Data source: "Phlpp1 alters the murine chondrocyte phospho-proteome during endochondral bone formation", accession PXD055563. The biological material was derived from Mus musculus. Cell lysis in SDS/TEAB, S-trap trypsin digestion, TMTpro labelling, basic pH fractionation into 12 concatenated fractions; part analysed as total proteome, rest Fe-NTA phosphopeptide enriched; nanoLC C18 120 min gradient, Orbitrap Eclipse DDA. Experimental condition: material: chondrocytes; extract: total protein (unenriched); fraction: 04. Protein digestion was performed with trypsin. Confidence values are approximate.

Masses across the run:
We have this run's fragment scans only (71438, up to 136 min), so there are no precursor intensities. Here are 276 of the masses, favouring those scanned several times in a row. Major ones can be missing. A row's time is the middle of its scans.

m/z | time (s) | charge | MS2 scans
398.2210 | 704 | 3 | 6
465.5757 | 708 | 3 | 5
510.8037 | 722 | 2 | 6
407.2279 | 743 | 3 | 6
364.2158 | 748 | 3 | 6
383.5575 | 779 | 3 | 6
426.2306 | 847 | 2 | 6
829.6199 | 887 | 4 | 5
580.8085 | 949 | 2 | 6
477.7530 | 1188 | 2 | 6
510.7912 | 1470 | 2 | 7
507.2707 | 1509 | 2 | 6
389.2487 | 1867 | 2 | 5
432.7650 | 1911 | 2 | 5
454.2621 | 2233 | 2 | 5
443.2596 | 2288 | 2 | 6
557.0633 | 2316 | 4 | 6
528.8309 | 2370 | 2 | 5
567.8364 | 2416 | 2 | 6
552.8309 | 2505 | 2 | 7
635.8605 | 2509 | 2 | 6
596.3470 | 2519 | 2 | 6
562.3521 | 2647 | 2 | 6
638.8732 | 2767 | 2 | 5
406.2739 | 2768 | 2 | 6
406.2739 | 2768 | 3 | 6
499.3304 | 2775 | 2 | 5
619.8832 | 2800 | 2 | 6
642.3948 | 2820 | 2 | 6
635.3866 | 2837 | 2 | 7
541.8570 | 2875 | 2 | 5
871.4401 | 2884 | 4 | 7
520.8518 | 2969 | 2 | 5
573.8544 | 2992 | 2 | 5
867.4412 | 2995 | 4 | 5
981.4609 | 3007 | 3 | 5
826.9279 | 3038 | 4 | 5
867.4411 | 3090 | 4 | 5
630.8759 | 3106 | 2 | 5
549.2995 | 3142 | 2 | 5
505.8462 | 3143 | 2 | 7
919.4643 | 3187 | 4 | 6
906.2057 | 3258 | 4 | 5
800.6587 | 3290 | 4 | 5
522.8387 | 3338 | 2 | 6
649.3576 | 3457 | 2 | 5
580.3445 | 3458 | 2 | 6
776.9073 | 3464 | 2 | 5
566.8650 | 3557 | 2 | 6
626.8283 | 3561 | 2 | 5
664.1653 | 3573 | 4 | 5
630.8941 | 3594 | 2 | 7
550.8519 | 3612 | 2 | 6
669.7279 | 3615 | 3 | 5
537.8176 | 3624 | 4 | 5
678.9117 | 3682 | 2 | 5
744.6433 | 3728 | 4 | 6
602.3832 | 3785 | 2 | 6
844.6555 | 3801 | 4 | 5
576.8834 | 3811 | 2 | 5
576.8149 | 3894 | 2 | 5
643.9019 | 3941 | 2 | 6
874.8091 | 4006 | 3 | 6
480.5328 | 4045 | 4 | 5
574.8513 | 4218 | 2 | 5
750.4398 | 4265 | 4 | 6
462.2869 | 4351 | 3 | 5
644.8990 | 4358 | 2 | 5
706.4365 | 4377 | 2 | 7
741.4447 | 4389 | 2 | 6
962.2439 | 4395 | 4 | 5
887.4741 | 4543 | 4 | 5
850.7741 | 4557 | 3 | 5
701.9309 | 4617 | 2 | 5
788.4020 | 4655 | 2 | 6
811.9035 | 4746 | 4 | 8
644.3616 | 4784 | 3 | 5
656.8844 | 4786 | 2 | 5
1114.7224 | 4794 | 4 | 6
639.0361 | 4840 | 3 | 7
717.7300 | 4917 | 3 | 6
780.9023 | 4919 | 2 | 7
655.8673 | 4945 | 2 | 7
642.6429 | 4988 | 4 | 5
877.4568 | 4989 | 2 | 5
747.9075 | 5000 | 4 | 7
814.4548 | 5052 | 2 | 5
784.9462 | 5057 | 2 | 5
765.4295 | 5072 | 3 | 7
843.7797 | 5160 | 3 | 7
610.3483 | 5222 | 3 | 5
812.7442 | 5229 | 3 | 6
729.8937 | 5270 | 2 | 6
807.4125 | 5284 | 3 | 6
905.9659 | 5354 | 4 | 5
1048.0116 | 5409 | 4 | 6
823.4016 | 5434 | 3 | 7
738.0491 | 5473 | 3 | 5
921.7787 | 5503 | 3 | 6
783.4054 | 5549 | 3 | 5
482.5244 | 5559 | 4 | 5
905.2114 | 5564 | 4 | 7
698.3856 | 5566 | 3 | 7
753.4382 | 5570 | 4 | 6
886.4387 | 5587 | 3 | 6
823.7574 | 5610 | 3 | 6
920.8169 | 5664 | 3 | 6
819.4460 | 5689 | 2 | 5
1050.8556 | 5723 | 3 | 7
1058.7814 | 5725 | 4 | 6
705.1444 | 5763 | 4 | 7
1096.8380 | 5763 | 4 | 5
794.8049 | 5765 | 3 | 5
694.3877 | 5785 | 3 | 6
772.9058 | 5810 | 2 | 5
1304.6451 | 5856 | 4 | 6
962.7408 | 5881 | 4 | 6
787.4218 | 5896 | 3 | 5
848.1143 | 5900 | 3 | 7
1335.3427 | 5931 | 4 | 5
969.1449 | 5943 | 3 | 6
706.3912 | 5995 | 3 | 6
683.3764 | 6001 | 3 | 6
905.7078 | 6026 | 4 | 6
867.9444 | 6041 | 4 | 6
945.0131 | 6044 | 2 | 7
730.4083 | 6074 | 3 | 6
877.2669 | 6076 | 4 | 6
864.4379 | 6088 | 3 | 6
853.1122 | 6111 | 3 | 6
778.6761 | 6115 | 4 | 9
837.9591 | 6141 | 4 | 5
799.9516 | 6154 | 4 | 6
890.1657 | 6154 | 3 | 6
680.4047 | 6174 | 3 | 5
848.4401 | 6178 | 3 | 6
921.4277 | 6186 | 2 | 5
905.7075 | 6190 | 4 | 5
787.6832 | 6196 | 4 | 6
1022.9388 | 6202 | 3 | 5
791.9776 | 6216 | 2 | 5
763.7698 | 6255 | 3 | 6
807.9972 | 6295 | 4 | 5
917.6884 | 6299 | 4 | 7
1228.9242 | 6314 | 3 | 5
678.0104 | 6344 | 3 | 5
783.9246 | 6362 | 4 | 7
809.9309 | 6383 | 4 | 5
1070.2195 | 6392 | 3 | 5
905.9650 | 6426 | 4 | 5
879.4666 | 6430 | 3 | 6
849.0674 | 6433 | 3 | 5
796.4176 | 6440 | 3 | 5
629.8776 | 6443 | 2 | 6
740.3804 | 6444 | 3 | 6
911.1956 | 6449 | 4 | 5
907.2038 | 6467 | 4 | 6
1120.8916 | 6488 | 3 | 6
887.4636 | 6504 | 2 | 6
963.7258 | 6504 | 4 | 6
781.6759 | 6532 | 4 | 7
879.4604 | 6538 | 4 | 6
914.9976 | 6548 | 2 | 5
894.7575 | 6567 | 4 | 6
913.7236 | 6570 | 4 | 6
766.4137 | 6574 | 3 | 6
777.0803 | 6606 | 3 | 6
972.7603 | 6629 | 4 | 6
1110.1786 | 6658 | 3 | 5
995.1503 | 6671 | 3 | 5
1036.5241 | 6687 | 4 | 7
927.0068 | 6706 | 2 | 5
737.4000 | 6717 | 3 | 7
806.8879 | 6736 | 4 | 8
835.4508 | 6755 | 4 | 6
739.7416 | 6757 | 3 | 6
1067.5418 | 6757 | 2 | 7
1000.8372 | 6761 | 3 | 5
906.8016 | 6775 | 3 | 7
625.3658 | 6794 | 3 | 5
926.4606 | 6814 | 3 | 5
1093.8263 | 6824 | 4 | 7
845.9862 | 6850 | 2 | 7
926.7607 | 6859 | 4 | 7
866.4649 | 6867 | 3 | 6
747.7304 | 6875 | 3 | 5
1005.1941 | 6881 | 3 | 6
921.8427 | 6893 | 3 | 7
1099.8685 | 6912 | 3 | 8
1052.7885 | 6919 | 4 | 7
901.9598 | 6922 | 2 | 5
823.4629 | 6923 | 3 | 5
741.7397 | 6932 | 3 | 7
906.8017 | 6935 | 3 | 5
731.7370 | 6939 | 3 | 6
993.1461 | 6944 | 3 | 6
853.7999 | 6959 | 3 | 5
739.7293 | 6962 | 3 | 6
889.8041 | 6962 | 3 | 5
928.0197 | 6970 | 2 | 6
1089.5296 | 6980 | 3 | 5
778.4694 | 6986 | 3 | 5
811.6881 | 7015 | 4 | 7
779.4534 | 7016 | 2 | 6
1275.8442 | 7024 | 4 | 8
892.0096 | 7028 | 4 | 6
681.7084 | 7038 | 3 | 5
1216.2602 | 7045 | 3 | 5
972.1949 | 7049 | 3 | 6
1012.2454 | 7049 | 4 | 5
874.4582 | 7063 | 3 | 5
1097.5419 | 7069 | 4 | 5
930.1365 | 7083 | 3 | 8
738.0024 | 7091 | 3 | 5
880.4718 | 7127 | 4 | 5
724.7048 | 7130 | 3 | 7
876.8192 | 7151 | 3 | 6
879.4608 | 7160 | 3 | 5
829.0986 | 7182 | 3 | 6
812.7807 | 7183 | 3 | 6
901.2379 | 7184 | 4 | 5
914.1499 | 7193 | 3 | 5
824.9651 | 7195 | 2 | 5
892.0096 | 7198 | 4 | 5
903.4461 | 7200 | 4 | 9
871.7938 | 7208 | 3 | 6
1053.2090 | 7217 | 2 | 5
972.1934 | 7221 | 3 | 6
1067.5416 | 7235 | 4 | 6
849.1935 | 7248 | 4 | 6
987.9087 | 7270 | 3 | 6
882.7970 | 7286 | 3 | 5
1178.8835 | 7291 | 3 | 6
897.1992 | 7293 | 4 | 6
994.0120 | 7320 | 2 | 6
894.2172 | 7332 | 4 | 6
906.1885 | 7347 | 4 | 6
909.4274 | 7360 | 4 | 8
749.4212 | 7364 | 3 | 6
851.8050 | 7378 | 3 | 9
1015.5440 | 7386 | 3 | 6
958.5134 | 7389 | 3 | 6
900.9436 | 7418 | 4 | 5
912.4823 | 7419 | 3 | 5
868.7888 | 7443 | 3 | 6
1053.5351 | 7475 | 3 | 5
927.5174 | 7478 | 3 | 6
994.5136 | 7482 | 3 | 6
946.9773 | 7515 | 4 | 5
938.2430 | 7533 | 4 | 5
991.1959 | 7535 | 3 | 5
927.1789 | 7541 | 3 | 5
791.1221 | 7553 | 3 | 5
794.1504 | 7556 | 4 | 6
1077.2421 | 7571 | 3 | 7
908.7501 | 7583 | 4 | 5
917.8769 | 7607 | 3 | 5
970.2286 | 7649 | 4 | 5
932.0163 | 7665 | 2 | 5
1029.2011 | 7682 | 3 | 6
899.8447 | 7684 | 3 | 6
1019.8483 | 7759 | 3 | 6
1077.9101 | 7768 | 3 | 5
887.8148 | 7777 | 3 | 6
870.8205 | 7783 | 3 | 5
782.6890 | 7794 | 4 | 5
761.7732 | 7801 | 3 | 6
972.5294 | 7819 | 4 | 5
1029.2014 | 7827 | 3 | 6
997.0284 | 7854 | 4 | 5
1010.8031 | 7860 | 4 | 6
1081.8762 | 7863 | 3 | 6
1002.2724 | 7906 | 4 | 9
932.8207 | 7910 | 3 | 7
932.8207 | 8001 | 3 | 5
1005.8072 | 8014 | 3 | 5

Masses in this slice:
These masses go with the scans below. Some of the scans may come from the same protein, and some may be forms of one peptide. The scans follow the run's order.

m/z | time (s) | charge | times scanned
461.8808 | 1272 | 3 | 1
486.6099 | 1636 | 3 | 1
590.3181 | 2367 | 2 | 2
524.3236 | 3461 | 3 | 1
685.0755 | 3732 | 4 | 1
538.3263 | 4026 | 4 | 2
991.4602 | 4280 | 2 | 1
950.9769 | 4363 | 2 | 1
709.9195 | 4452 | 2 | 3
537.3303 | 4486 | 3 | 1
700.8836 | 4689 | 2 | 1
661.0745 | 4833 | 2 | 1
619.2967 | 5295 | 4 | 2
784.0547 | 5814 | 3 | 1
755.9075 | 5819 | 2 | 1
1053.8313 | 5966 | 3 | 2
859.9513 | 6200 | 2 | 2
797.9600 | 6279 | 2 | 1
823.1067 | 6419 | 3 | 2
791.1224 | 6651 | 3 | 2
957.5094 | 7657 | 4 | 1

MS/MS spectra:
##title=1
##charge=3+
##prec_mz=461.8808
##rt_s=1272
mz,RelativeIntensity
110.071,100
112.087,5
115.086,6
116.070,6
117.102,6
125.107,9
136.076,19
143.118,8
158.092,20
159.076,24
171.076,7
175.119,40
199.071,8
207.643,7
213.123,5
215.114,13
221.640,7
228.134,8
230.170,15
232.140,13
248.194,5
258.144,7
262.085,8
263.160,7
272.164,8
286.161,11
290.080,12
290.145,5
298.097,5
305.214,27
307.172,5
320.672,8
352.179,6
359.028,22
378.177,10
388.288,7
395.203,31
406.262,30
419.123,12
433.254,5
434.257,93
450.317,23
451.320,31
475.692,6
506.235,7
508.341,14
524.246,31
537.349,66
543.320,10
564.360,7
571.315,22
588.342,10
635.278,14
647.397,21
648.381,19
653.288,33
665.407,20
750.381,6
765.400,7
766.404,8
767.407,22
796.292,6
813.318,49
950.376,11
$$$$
Proposed sequence: (+304.21)-EHC(+57.02)EEYGR
Confidence: 99%
Next best: -
Source protein: RNA-splicing ligase RtcB homolog (Rtcb, Q99LF4)
Assignments: 110.071 [Imm-H], 112.087 [Imm-R-NH3], 136.076 [Imm-Y], 158.092 [y1-NH3+], 175.119 [y1+], 215.114 [y2-NH3+], 232.140 [y2+], 262.085 [internal C(+57.02)E-CO], 286.161 [b2++], 290.080 [internal C(+57.02)E], 298.097 [internal HC(+57.02)], 305.214 [cleaved tag], 378.177 [y3-NH3+], 395.203 [y3+], 406.262 [a1+], 419.123 [internal C(+57.02)EE], 434.257 [b1+], 475.692 [y7++], 506.235 [y4-H2O+], 524.246 [y4+], 543.320 [a2+], 571.315 [b2+], 635.278 [y5-H2O+], 653.288 [y5+], 796.292 [y6-NH3+], 813.318 [y6+], 950.376 [y7+]

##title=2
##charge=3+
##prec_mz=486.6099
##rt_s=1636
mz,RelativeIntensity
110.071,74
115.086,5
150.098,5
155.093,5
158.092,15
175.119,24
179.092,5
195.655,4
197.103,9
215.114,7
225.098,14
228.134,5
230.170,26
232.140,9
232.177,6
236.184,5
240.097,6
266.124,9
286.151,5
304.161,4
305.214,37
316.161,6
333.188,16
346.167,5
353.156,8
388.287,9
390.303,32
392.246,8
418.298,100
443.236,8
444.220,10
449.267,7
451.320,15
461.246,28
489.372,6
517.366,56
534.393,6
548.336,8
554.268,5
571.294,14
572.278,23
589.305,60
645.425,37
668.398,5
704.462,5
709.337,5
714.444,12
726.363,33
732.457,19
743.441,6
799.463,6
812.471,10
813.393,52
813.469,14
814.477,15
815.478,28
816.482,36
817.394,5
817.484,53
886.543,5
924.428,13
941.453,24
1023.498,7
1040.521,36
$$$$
Proposed sequence: (+304.21)-IVQSHQQTGR
Confidence: 99%
Next best: -
Source protein: Complement C1q tumor necrosis factor-related protein 3 (C1qtnf3, D3YZ61)
Assignments: 110.071 [Imm-H], 158.092 [y1-NH3+], 175.119 [y1+], 197.103 [internal SH-CO], 215.114 [y2-NH3+], 225.098 [internal SH], 228.134 [internal VQ], 232.140 [y2+], 266.124 [internal HQ], 286.151 [y5-H2O++], 305.214 [cleaved tag], 316.161 [y3-NH3+], 333.188 [y3+], 353.156 [internal QSH], 390.303 [a1+], 418.298 [b1+], 443.236 [y4-H2O+], 444.220 [y4-NH3+], 461.246 [y4+], 489.372 [a2+], 517.366 [b2+], 571.294 [y5-H2O+], 572.278 [y5-NH3+], 589.305 [y5+], 645.425 [b3+], 704.462 [a4+], 709.337 [y6-NH3+], 714.444 [b4-H2O+], 726.363 [y6+], 732.457 [b4+], 813.393 [y7+], 924.428 [y8-NH3+], 941.453 [y8+], 1023.498 [y9-NH3+], 1040.521 [y9+]

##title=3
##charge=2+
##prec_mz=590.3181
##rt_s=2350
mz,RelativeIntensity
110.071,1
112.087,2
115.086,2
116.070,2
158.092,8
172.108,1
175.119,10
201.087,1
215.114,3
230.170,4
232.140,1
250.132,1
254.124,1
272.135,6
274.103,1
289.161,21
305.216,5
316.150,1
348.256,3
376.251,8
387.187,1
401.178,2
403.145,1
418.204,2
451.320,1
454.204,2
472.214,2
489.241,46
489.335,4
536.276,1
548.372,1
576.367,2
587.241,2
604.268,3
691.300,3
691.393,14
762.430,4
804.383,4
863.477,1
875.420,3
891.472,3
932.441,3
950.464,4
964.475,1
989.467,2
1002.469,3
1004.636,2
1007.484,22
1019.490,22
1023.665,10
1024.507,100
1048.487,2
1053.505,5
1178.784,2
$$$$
Proposed sequence: (+304.21)-ALSDAEGGR
Confidence: 99%
Next best: -
Source protein: Matrilin-1 (Matn1, P51942)
Assignments: 112.087 [Imm-R-NH3], 158.092 [y1-NH3+], 175.119 [y1+], 201.087 [internal AE], 215.114 [y2-NH3+], 232.140 [y2+], 272.135 [y3-NH3+], 274.103 [internal SDA], 289.161 [y3+], 305.216 [cleaved tag], 316.150 [internal LSD], 348.256 [a1+], 376.251 [b1+], 387.187 [internal LSDA], 401.178 [y4-NH3+], 403.145 [internal SDAE], 418.204 [y4+], 472.214 [y5-NH3+], 489.241 [y5+], 489.335 [b2+], 548.372 [a3+], 576.367 [b3+], 587.241 [y6-NH3+], 604.268 [y6+], 691.300 [y7+], 691.393 [b4+], 762.430 [b5+], 804.383 [y8+], 863.477 [a6+], 891.472 [b6+]

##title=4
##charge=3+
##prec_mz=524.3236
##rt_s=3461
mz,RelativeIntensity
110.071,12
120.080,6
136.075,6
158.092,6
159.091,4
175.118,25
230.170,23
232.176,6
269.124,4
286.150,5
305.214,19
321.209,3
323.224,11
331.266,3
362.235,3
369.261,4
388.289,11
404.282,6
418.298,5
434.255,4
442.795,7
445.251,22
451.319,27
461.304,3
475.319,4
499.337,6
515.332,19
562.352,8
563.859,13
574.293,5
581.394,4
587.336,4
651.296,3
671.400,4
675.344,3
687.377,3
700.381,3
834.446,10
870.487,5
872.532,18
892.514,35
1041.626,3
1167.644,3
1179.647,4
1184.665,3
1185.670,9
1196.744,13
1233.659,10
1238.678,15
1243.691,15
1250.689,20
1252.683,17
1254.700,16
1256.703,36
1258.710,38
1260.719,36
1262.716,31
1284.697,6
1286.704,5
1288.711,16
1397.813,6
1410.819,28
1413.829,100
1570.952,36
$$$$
Proposed sequence: (+304.21)-K(+304.21)FIEAAQR
Confidence: 90%
Next best: -
Source protein: COP9 signalosome complex subunit 4 (Cops4, O88544)
Assignments: 120.080 [Imm-F], 158.092 [y1-NH3+], 175.118 [y1+], 286.150 [y2-NH3+], 305.214 [cleaved tag], 369.261 [b1++], 442.795 [b2++], 445.251 [y4+], 499.337 [b3++], 563.859 [b4++], 574.293 [y5+], 687.377 [y6+], 834.446 [y7+], 1570.952 [precursor+]

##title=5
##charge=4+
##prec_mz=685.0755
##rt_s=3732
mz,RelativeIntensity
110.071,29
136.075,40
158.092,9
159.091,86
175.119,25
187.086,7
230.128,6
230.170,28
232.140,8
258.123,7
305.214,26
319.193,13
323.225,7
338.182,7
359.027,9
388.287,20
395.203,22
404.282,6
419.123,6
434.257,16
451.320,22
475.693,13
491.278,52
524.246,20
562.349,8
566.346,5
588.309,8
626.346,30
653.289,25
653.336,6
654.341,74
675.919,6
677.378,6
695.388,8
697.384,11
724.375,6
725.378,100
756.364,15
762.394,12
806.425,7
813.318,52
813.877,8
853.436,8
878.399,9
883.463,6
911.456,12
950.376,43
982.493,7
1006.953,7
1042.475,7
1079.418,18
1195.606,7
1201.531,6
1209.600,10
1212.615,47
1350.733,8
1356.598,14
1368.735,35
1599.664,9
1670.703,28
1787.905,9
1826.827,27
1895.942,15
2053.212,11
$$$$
Relative to scan 1, the neutral mass is about 1353.65 Da heavier. Recurring here: that scan's y1+, y2+, y3+, y4+, y5+, y6+, y7+ and y7++.
Proposed sequence: (+304.21)-EGYAWAEDK(+304.21)EHC(+57.02)EEYGR
Confidence: 99%
Next best: -
Source protein: RNA-splicing ligase RtcB homolog (Rtcb, Q99LF4)
Assignments: 110.071 [Imm-H], 136.075 [Imm-Y], 158.092 [y1-NH3+], 159.091 [Imm-W], 175.119 [y1+], 230.128 [internal AW-CO], 232.140 [y2+], 258.123 [internal AW], 305.214 [cleaved tag], 395.203 [y3+], 419.123 [internal C(+57.02)EE], 434.257 [b1+], 475.693 [y7++], 491.278 [b2+], 524.246 [y4+], 562.349 [internal K(+304.21)E], 626.346 [a3+], 653.289 [y5+], 654.341 [b3+], 677.378 [internal EDK(+304.21)], 697.384 [a4+], 725.378 [b4+], 756.364 [y9++], 806.425 [internal EDK(+304.21)E], 813.318 [y6+], 813.877 [y10++], 878.399 [y11++], 883.463 [a5+], 911.456 [b5+], 950.376 [y7+], 982.493 [b6+], 1006.953 [y13++], 1042.475 [y14++], 1079.418 [y8+], 1787.905 [b10+], 1826.827 [y12+]

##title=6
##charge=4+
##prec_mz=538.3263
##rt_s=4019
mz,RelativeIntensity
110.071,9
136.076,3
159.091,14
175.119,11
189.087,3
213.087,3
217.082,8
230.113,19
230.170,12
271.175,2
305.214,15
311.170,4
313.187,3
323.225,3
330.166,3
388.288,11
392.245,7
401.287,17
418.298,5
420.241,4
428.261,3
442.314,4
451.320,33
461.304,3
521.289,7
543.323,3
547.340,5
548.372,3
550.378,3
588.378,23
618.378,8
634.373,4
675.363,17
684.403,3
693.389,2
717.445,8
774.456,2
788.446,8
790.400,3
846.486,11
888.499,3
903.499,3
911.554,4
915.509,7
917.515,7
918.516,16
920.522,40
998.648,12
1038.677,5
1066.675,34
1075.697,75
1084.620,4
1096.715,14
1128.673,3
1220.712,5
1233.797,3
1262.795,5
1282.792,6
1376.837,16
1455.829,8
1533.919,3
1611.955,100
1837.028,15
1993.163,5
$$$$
Proposed sequence: (+304.21)-DTIK(+304.21)PVNWHK(+304.21)
Confidence: 99%
Next best: -
Source protein: Cell cycle control protein 50A (Tmem30a, Q8VEK0)
Assignments: 110.071 [Imm-H], 159.091 [Imm-W], 305.214 [cleaved tag], 311.170 [internal PVN], 392.245 [a1+], 420.241 [b1+], 451.320 [y1+], 521.289 [b2+], 588.378 [y2+], 634.373 [b3+], 774.456 [y3+], 888.499 [y4+], 1038.677 [a4+], 1066.675 [b4+], 1084.620 [y6+], 1262.795 [b6+], 1376.837 [b7+]

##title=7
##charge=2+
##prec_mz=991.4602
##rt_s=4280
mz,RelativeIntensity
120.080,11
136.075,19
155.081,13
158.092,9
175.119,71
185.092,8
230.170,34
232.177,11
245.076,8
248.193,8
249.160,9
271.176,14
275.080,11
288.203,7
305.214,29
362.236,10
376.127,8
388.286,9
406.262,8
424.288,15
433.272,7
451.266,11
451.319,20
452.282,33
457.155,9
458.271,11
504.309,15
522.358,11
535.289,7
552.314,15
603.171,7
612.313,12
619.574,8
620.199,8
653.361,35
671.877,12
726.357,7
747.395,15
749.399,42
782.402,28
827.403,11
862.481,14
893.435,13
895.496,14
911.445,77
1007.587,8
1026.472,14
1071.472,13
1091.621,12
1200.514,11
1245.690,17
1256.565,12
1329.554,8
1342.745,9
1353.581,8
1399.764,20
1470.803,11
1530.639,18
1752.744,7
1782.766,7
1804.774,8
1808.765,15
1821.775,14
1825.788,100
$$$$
Proposed sequence: (+304.21)-FC(+57.02)NTEDEETTYLR
Confidence: 99%
Next best: -
Source protein: STING ER exit protein (Steep1, Q8VDP2)
Assignments: 120.080 [Imm-F], 136.075 [Imm-Y], 158.092 [y1-NH3+], 175.119 [y1+], 245.076 [internal ED], 271.176 [y2-NH3+], 275.080 [internal C(+57.02)N], 288.203 [y2+], 305.214 [cleaved tag], 376.127 [internal C(+57.02)NT], 424.288 [a1+], 451.266 [y3+], 452.282 [b1+], 535.289 [y4-NH3+], 552.314 [y4+], 612.313 [b2+], 653.361 [y5+], 726.357 [b3+], 782.402 [y6+], 827.403 [b4+], 893.435 [y7-H2O+], 911.445 [y7+], 1026.472 [y8+], 1071.472 [b6+], 1200.514 [b7+], 1256.565 [y10+], 1329.554 [b8+], 1353.581 [y11-NH3+], 1530.639 [y12+]

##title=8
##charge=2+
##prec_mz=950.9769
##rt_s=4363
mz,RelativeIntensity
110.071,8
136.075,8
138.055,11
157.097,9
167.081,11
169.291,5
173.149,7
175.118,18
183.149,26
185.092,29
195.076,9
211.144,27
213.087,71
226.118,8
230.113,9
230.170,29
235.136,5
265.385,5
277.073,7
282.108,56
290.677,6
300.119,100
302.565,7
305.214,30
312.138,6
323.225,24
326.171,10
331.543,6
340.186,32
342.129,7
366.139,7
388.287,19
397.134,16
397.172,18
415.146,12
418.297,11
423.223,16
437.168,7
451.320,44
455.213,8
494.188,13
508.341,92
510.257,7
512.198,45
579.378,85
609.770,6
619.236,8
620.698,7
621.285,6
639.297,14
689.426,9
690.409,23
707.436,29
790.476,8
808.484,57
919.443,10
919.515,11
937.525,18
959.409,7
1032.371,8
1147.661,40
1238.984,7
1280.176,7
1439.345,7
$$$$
Proposed sequence: (+42.01)-AEPDPSDPLETQAGK(+304.21)
Confidence: 99%
Next best: -
Source protein: NAD-dependent protein deacetylase sirtuin-2 (Sirt2, Q8VDQ8)
Assignments: 282.108 [internal DPS-H2O], 300.119 [internal DPS], 305.214 [cleaved tag], 326.171 [internal DPL], 340.186 [internal PLE], 342.129 [internal EPD], 397.172 [internal PDPS], 415.146 [internal DPSD], 437.168 [b4-H2O+], 451.320 [y1+], 455.213 [internal DPLE], 508.341 [y2+], 510.257 [internal PSDPL], 512.198 [internal PDPSD], 579.378 [y3+], 639.297 [internal PSDPLE], 689.426 [y4-H2O+], 690.409 [y4-NH3+], 707.436 [y4+], 790.476 [y5-H2O+], 808.484 [y5+], 919.515 [y6-H2O+], 937.525 [y6+], 1147.661 [y8+]

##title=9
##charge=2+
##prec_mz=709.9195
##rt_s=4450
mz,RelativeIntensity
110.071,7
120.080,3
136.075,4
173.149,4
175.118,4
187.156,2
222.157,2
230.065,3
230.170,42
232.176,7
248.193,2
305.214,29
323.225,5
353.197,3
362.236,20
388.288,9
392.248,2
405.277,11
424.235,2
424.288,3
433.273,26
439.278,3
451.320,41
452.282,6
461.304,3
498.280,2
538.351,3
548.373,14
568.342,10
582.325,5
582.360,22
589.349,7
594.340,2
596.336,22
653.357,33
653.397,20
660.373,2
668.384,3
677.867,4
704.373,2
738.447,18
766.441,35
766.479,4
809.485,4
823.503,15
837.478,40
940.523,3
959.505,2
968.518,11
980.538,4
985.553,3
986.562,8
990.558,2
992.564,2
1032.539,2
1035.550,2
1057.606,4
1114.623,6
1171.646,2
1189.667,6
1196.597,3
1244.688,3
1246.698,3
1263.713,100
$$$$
Proposed sequence: (+304.21)-GAYGLAMK(+304.21)
Confidence: 99%
Next best: -
Source protein: Tensin-3 (Tns3, Q5SSZ5) (or a close relative)
Assignments: 136.075 [Imm-Y], 305.214 [cleaved tag], 362.236 [b1+], 405.277 [a2+], 433.273 [b2+], 451.320 [y1+], 568.342 [a3+], 582.360 [y2+], 596.336 [b3+], 653.357 [b4+], 653.397 [y3+], 738.447 [a5+], 766.441 [b5+], 766.479 [y4+], 809.485 [a6+], 823.503 [y5+], 837.478 [b6+], 940.523 [a7+], 968.518 [b7+], 986.562 [y6+], 1057.606 [y7+]

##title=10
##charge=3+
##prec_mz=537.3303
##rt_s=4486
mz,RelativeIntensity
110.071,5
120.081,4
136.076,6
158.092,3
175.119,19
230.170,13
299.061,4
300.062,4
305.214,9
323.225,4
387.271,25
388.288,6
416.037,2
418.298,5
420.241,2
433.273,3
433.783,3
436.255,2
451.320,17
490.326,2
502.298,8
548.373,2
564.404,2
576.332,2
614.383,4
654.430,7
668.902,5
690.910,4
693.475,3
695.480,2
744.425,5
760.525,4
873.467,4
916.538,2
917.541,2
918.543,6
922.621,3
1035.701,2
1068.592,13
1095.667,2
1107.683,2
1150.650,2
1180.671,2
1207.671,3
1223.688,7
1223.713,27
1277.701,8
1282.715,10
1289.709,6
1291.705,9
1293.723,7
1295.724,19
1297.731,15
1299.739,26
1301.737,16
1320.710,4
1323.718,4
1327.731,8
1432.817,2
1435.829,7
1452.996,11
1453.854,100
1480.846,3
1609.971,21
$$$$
Proposed sequence: (+304.21)-K(+304.21)ELEDLVR
Confidence: 99%
Next best: -
Source protein: NAD-dependent protein deacetylase sirtuin-2 (Sirt2, Q8VDQ8)
Assignments: 158.092 [y1-NH3+], 175.119 [y1+], 305.214 [cleaved tag], 387.271 [y3+], 433.783 [b2++], 490.326 [b3++], 502.298 [y4+], 668.902 [b6++], 744.425 [y6+], 873.467 [y7+], 1223.713 [b5+], 1609.971 [precursor+]

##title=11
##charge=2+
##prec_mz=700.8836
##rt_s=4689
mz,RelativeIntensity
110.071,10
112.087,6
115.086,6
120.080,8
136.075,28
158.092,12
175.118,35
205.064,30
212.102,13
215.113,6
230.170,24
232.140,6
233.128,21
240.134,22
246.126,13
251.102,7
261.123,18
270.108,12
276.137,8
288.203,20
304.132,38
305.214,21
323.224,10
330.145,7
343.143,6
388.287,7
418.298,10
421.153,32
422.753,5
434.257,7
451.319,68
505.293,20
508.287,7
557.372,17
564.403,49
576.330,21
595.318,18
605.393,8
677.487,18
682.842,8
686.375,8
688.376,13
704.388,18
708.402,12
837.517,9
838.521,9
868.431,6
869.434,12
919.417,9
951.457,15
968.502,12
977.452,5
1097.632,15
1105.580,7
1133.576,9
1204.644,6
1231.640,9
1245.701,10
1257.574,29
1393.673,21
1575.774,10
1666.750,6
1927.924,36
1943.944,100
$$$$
Proposed sequence: M(+15.99)GVPYC(+57.02)IIK(+304.21)
Confidence: 99%
Next best: -
Source protein: Large ribosomal subunit protein eL8 (Rpl7a, P12970)
Assignments: 136.075 [Imm-Y], 205.064 [b2+], 240.134 [b3-CH4SO+], 276.137 [a3+], 304.132 [b3+], 305.214 [cleaved tag], 421.153 [internal PYC(+57.02)], 451.319 [y1+], 564.403 [y2+], 677.487 [y3+], 837.517 [y4+], 838.521 [y4+ iso1], 1097.632 [y6+]

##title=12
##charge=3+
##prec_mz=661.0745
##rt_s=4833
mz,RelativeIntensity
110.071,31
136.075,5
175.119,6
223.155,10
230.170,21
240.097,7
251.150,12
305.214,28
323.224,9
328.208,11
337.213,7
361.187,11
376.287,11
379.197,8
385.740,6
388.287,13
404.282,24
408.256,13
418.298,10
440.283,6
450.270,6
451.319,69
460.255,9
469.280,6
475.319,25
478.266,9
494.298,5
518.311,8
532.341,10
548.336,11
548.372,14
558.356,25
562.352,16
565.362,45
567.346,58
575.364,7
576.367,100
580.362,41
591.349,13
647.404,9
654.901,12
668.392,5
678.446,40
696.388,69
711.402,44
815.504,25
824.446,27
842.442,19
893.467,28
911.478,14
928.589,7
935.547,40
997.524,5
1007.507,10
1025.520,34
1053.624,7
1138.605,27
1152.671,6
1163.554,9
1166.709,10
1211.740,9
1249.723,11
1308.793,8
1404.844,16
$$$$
Proposed sequence: (+304.21)-VATPPPSVLHLNK(+304.21)
Confidence: 99%
Next best: -
Source protein: Tensin-3 (Tns3, Q5SSZ5)
Assignments: 110.071 [Imm-H], 305.214 [cleaved tag], 376.287 [a1+], 379.197 [internal PPPS], 404.282 [b1+], 408.256 [y4++], 451.319 [y1+], 475.319 [b2+], 478.266 [internal PPPSV], 494.298 [internal PPSVL], 548.336 [y2-NH3+], 548.372 [a3+], 558.356 [b3-H2O+], 565.362 [y2+], 576.367 [b3+], 591.349 [internal PPPSVL], 654.901 [y9++], 678.446 [y3+], 815.504 [y4+], 928.589 [y5+], 1053.624 [b8+], 1166.709 [b9+], 1211.740 [y8+], 1308.793 [y9+]
Another precursor seems to contribute: (+304.21)-YVEQSNLMMEK(+304.21) (3+, m/z 660.69): 567.346 [b2+], 580.362 [y2+], 696.388 [b3+], 711.402 [y3+], 824.446 [b4+], 842.442 [y4+], 911.478 [b5+], 1025.520 [b6+], 1138.605 [b7+]

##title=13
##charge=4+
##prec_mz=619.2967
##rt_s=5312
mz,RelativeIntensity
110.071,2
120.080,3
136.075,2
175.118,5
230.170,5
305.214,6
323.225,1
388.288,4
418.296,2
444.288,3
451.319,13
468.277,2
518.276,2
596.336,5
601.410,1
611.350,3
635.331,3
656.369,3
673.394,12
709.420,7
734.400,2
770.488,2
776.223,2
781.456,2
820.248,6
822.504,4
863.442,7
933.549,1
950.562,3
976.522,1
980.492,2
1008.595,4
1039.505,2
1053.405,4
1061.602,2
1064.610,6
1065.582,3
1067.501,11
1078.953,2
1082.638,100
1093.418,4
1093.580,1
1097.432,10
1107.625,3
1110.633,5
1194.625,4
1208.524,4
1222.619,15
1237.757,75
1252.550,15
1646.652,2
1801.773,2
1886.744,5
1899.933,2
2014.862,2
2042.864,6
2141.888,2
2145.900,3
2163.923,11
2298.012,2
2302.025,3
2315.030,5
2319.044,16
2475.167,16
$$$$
Proposed sequence: no peptide assigned

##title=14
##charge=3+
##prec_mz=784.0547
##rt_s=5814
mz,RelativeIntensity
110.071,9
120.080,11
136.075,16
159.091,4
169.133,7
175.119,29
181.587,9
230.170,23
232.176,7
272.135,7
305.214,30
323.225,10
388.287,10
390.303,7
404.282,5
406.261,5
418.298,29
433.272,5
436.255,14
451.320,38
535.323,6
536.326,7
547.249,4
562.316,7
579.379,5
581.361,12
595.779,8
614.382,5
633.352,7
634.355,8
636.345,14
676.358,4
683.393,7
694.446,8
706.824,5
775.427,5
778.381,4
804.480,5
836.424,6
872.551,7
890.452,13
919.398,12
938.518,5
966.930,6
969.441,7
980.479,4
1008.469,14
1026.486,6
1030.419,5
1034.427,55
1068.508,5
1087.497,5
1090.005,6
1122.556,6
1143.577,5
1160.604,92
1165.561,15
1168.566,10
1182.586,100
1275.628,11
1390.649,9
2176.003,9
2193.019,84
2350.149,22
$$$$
Proposed sequence: (+304.21)-LYLEDDDPVQAEAYINR and a sodium ion in place of a proton (+21.982 Da), position not fixed by the fragments
Confidence: 90%
Next best: -
Source protein: COP9 signalosome complex subunit 4 (Cops4, O88544)
Assignments: 136.075 [Imm-Y], 175.119 [y1+], 272.135 [y2-NH3+], 305.214 [cleaved tag], 390.303 [a1+], 418.298 [b1+], 581.361 [b2+], 636.345 [y5+], 694.446 [b3+], 706.824 [y12++], 778.381 [precursor-NH3+++], 836.424 [y7+], 938.518 [b5+], 966.930 [y16++], 1143.577 [y10-NH3+], 1160.604 [y10+], 1275.628 [y11+], 2350.149 [precursor+]

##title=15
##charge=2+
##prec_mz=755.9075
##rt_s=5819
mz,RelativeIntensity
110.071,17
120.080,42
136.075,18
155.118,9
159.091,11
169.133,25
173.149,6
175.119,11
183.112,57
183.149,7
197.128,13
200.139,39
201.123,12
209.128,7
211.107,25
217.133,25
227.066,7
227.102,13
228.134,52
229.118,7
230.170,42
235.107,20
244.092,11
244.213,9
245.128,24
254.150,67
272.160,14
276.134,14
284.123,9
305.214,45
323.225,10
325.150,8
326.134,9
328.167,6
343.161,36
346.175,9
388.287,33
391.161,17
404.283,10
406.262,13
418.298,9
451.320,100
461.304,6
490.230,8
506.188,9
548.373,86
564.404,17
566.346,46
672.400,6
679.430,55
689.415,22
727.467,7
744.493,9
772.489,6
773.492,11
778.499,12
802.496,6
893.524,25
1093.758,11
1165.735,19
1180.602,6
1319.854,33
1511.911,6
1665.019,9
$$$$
Proposed sequence: NLDFQDVLDK(+304.21)
Confidence: 99%
Next best: -
Source protein: RNA-splicing ligase RtcB homolog (Rtcb, Q99LF4)
Assignments: 120.080 [Imm-F], 200.139 [a2+], 211.107 [b2-NH3+], 228.134 [b2+], 305.214 [cleaved tag], 325.150 [b3-H2O+], 326.134 [b3-NH3+], 343.161 [b3+], 391.161 [internal DFQ], 451.320 [y1+], 490.230 [b4+], 506.188 [internal DFQD], 566.346 [y2+], 679.430 [y3+], 778.499 [y4+], 893.524 [y5+]

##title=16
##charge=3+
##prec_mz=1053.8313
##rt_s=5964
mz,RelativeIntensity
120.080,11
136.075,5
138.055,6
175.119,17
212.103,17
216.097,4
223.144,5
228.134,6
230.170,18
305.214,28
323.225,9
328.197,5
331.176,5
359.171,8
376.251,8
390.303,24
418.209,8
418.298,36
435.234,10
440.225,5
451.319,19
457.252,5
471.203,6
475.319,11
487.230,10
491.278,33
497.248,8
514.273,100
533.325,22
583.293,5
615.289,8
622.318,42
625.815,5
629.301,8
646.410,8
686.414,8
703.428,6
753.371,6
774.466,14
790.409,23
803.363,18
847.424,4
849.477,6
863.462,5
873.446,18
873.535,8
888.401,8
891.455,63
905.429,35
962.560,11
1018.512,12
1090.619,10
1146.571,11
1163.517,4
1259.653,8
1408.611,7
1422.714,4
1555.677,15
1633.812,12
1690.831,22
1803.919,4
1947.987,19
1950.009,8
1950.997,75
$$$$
Proposed sequence: (+304.21)-ADMPATPNFQQVFASSC(+57.02)TVSSN(+0.98)GPGQR
Confidence: 99%
Next best: -
Source protein: Tensin-3 (Tns3, Q5SSZ5)
Assignments: 120.080 [Imm-F], 175.119 [y1+], 212.103 [internal GPG], 305.214 [cleaved tag], 359.171 [internal PNF], 376.251 [b1+], 440.225 [y4-NH3+], 457.252 [y4+], 487.230 [internal PNFQ], 491.278 [b2+], 497.248 [y5-NH3+], 514.273 [y5+], 615.289 [internal PNFQQ], 622.318 [b3+], 629.301 [y6+], 790.409 [b5+], 803.363 [y8+], 863.462 [a6+], 873.446 [b6-H2O+], 891.455 [b6+], 1163.517 [y11+], 1408.611 [y14+], 1555.677 [y15+]

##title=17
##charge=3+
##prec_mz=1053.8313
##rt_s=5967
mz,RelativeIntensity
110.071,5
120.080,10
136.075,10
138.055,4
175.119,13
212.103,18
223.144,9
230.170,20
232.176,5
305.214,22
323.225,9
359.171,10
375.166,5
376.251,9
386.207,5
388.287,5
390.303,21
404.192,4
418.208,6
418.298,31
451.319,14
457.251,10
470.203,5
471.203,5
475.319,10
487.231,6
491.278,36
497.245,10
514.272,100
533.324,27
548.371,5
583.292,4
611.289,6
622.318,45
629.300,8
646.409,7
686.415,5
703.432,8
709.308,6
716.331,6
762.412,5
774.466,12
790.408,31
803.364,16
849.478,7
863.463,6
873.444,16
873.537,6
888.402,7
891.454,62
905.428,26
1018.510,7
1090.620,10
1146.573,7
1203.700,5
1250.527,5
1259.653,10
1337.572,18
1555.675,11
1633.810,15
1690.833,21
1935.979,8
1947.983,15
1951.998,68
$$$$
The same precursor as scan 16 and at about the same time. Shared peaks include that scan's b5+, b6+, y1+, y4+, y5+, y6+, y8+ and y15+.
Proposed sequence: (+304.21)-ADMPATPNFQQVFASSC(+57.02)TVSSN(+0.98)GPGQR
Confidence: 99%
Next best: -
Source protein: Tensin-3 (Tns3, Q5SSZ5)
Assignments: 120.080 [Imm-F], 175.119 [y1+], 212.103 [internal PN], 305.214 [cleaved tag], 359.171 [internal PNF], 376.251 [b1+], 404.192 [internal FQQ], 457.251 [y4+], 487.231 [internal PNFQ], 491.278 [b2+], 497.245 [y5-NH3+], 514.272 [y5+], 622.318 [b3+], 629.300 [y6+], 716.331 [y7+], 762.412 [a5+], 790.408 [b5+], 803.364 [y8+], 863.463 [a6+], 873.444 [b6-H2O+], 891.454 [b6+], 1337.572 [y13+], 1555.675 [y15+]

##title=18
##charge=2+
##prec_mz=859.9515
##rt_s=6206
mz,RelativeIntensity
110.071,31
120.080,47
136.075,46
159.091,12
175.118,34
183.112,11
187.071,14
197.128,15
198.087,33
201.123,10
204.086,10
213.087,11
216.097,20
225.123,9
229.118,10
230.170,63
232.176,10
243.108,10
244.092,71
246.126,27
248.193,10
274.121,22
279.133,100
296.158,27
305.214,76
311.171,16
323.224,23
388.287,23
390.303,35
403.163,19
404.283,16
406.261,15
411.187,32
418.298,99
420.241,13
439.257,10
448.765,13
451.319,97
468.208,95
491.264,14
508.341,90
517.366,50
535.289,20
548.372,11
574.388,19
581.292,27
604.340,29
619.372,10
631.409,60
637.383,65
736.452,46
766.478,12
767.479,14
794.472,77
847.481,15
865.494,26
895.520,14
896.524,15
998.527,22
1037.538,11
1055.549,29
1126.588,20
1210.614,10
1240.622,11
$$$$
Proposed sequence: no peptide assigned

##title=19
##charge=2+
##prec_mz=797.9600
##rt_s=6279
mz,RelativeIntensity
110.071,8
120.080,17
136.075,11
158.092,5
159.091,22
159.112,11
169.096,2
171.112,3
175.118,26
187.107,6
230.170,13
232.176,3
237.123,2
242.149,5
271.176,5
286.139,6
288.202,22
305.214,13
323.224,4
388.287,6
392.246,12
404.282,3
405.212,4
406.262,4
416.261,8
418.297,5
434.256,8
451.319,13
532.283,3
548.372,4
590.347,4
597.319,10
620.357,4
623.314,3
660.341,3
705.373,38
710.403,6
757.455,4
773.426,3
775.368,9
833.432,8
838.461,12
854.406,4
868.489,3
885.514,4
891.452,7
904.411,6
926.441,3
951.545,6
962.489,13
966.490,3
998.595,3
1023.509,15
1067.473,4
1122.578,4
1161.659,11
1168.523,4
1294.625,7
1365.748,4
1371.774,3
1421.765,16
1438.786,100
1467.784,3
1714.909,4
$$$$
Proposed sequence: (+304.21)-EYIQLVEQLR
Confidence: 99%
Next best: -
Source protein: Very low-density lipoprotein receptor (Vldlr, P98156)
Assignments: 136.075 [Imm-Y], 158.092 [y1-NH3+], 175.118 [y1+], 271.176 [y2-NH3+], 288.202 [y2+], 305.214 [cleaved tag], 405.212 [internal YIQ], 406.262 [a1+], 416.261 [y3+], 434.256 [b1+], 597.319 [b2+], 710.403 [b3+], 757.455 [y6+], 838.461 [b4+], 868.489 [y7-NH3+], 885.514 [y7+], 951.545 [b5+], 998.595 [y8+], 1161.659 [y9+]
Another precursor seems to contribute: (+304.21)-SPTDWALFTYEGNSNDIR (3+, m/z 797.39): 590.347 [b3+], 705.373 [b4+], 775.368 [y7+], 891.452 [b5+], 904.411 [y8+], 962.489 [b6+], 1067.473 [y9+], 1168.523 [y10+]

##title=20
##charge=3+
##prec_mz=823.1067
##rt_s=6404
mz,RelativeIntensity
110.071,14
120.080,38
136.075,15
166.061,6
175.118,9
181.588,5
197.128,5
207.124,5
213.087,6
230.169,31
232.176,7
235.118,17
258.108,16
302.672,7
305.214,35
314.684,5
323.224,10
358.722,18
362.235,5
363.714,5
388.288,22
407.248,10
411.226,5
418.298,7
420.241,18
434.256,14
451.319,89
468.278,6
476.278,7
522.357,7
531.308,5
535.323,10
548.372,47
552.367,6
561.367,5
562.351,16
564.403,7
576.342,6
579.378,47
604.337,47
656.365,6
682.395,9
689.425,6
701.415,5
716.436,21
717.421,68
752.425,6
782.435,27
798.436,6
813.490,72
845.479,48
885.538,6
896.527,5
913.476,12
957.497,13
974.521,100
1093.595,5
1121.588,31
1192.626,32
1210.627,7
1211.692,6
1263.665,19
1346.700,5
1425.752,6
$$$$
Proposed sequence: (+304.21)-GNQLQEFAAMLM(+15.99)PHQK(+304.21)
Confidence: 55%
Next best: (+304.21)-GNQLQEFAAM(+15.99)LMPHQK(+304.21) (45%)
The site of the modification is ambiguous.
Source protein: COP9 signalosome complex subunit 4 (Cops4, O88544)
Assignments for the first candidate: 110.071 [Imm-H], 120.080 [Imm-F], 207.124 [internal PH-CO], 235.118 [internal PH], 258.108 [internal QE], 305.214 [cleaved tag], 358.722 [y3++], 362.235 [b1+], 407.248 [y4++], 451.319 [y1+], 476.278 [b2+], 561.367 [y2-H2O+], 562.351 [y2-NH3+], 576.342 [a3+], 579.378 [y2+], 604.337 [b3+], 689.425 [a4+], 716.436 [y3+], 717.421 [b4+], 813.490 [y4+], 845.479 [b5+], 896.527 [y5-CH4SO+], 957.497 [b6-NH3+], 974.521 [b6+], 1093.595 [a7+], 1121.588 [b7+], 1192.626 [b8+], 1211.692 [y8-CH4SO+], 1263.665 [b9+]

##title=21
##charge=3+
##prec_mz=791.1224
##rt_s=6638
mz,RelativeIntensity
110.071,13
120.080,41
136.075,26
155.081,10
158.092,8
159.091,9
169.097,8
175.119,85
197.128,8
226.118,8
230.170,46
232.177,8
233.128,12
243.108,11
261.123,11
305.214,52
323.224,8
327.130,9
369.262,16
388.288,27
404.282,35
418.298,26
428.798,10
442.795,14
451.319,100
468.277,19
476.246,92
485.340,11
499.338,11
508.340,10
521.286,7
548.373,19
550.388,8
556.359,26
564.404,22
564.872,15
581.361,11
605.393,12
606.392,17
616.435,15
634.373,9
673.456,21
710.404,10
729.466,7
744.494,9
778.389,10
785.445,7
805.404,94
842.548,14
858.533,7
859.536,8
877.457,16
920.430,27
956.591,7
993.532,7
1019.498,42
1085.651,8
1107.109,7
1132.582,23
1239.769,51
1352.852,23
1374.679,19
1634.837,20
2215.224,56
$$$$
Proposed sequence: (+304.21)-K(+304.21)FINQIVDTLDVSDR
Confidence: 99%
Next best: -
Source protein: Matrilin-1 (Matn1, P51942)
Assignments: 120.080 [Imm-F], 158.092 [y1-NH3+], 175.119 [y1+], 243.108 [internal NQ], 305.214 [cleaved tag], 369.262 [b1++], 442.795 [b2++], 476.246 [y4+], 499.338 [b3++], 556.359 [b4++], 785.445 [precursor-NH3+++], 805.404 [y7+], 920.430 [y8+], 1019.498 [y9+], 1132.582 [y10+], 1239.769 [b5+], 1352.852 [b6+], 1374.679 [y12+], 1634.837 [y14+]

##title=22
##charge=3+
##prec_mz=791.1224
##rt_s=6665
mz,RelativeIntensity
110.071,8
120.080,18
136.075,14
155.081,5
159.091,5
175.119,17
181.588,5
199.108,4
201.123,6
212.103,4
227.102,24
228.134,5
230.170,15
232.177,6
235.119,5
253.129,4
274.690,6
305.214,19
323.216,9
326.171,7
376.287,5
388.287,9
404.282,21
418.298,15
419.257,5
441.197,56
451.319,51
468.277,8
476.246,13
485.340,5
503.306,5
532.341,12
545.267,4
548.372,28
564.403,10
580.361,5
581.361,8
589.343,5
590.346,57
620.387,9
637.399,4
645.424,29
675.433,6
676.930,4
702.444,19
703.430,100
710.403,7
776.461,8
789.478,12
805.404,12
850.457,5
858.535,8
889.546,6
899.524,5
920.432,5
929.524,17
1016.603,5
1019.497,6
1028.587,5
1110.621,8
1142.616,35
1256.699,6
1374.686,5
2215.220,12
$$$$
The same precursor as scan 21 and at about the same time. The peaks in common include scan 21's y1+, y4+, y7+, y8+, y9+ and y12+.
Proposed sequence: (+304.21)-K(+304.21)FINQIVDTLDVSDR
Confidence: 90%
Next best: -
Source protein: Matrilin-1 (Matn1, P51942)
Assignments: 120.080 [Imm-F], 175.119 [y1+], 305.214 [cleaved tag], 476.246 [y4+], 620.387 [b5++], 676.930 [b6++], 805.404 [y7+], 920.432 [y8+], 1019.497 [y9+], 1374.686 [y12+]

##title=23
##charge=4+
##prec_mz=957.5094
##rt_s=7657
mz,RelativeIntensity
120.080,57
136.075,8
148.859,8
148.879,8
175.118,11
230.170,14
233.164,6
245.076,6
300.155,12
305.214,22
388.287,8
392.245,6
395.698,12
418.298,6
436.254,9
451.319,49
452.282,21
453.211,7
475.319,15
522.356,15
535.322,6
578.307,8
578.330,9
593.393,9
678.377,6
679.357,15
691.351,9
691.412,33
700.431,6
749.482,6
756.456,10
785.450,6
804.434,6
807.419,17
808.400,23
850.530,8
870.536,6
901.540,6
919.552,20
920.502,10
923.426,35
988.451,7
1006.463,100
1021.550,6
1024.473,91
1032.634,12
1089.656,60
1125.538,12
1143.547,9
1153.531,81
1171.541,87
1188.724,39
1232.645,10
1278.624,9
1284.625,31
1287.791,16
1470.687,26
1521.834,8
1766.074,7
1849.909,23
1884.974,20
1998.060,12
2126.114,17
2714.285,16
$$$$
Proposed sequence: (+304.21)-GLPQLGTLGAGN(+0.98)HYAEIQVVDEIFNEYAAK(+304.21)
Confidence: 80%
Next best: -
Source protein: RNA-splicing ligase RtcB homolog (Rtcb, Q99LF4), if the peptide is right
Assignments: 120.080 [Imm-F], 136.075 [Imm-Y], 305.214 [cleaved tag], 451.319 [y1+], 475.319 [b2+], 522.356 [y2+], 593.393 [y3+], 700.431 [b4+], 756.456 [y4+], 870.536 [b6+], 1521.834 [b13+], 1884.974 [b16+], 1998.060 [b17+], 2126.114 [b18+]

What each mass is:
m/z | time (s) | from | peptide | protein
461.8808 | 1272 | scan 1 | (+304.21)-EHC(+57.02)EEYGR | Rtcb
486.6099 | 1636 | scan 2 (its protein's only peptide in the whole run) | (+304.21)-IVQSHQQTGR | C1qtnf3 (rests on one peptide)
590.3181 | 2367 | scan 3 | (+304.21)-ALSDAEGGR | Matn1
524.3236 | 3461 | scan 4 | (+304.21)-K(+304.21)FIEAAQR | Cops4
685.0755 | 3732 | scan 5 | (+304.21)-EGYAWAEDK(+304.21)EHC(+57.02)EEYGR | Rtcb
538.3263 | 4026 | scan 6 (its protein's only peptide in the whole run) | (+304.21)-DTIK(+304.21)PVNWHK(+304.21) | Tmem30a (rests on one peptide)
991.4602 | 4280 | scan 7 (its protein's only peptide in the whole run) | (+304.21)-FC(+57.02)NTEDEETTYLR | Steep1 (rests on one peptide)
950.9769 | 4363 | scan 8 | (+42.01)-AEPDPSDPLETQAGK(+304.21) | Sirt2
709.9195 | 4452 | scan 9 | (+304.21)-GAYGLAMK(+304.21) | Tns3 (or a close relative)
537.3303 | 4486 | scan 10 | (+304.21)-K(+304.21)ELEDLVR | Sirt2
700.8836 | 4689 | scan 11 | M(+15.99)GVPYC(+57.02)IIK(+304.21) | Rpl7a
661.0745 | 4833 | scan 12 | (+304.21)-VATPPPSVLHLNK(+304.21) | Tns3
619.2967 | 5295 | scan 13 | not assigned | -
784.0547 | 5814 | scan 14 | (+304.21)-LYLEDDDPVQAEAYINR, carrying a sodium ion in place of a proton (+21.982 Da) at an undetermined site | Cops4
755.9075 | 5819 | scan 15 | NLDFQDVLDK(+304.21) | Rtcb
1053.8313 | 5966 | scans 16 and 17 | (+304.21)-ADMPATPNFQQVFASSC(+57.02)TVSSN(+0.98)GPGQR | Tns3
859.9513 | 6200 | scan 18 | not assigned | -
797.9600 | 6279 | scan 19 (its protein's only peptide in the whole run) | (+304.21)-EYIQLVEQLR | Vldlr (rests on one peptide)
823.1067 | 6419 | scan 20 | (+304.21)-GNQLQEFAAMLM(+15.99)PHQK(+304.21) (site uncertain) | Cops4
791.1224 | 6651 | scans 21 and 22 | (+304.21)-K(+304.21)FINQIVDTLDVSDR | Matn1
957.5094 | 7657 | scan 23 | (+304.21)-GLPQLGTLGAGN(+0.98)HYAEIQVVDEIFNEYAAK(+304.21) (uncertain) | Rtcb, if the peptide is right

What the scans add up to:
- Scans 1, 5 and 15: 3 peptides of RNA-splicing ligase RtcB homolog (Rtcb, Q99LF4). These scans cover residues 182-198 and 442-451 of its 505 residues. Scan 23 may belong here too.
- Scans 3, 21 and 22: 2 peptides of Matrilin-1 (Matn1, P51942). These scans cover residues 135-143 and 300-314 of its 500 residues.
- Scans 4, 14 and 20: 3 peptides of COP9 signalosome complex subunit 4 (Cops4, O88544). These scans cover residues 154-170, 200-207 and 275-290 of its 406 residues.
- Scans 8 and 10: 2 peptides of NAD-dependent protein deacetylase sirtuin-2 (Sirt2, Q8VDQ8). These scans cover residues 2-16 and 339-346 of its 389 residues.
- Scans 9, 12, 16 and 17: 3 peptides of Tensin-3 (Tns3, Q5SSZ5). These scans cover residues 905-931 and 1199-1219 of its 1440 residues. 1 of the peptides could also come from a close relative.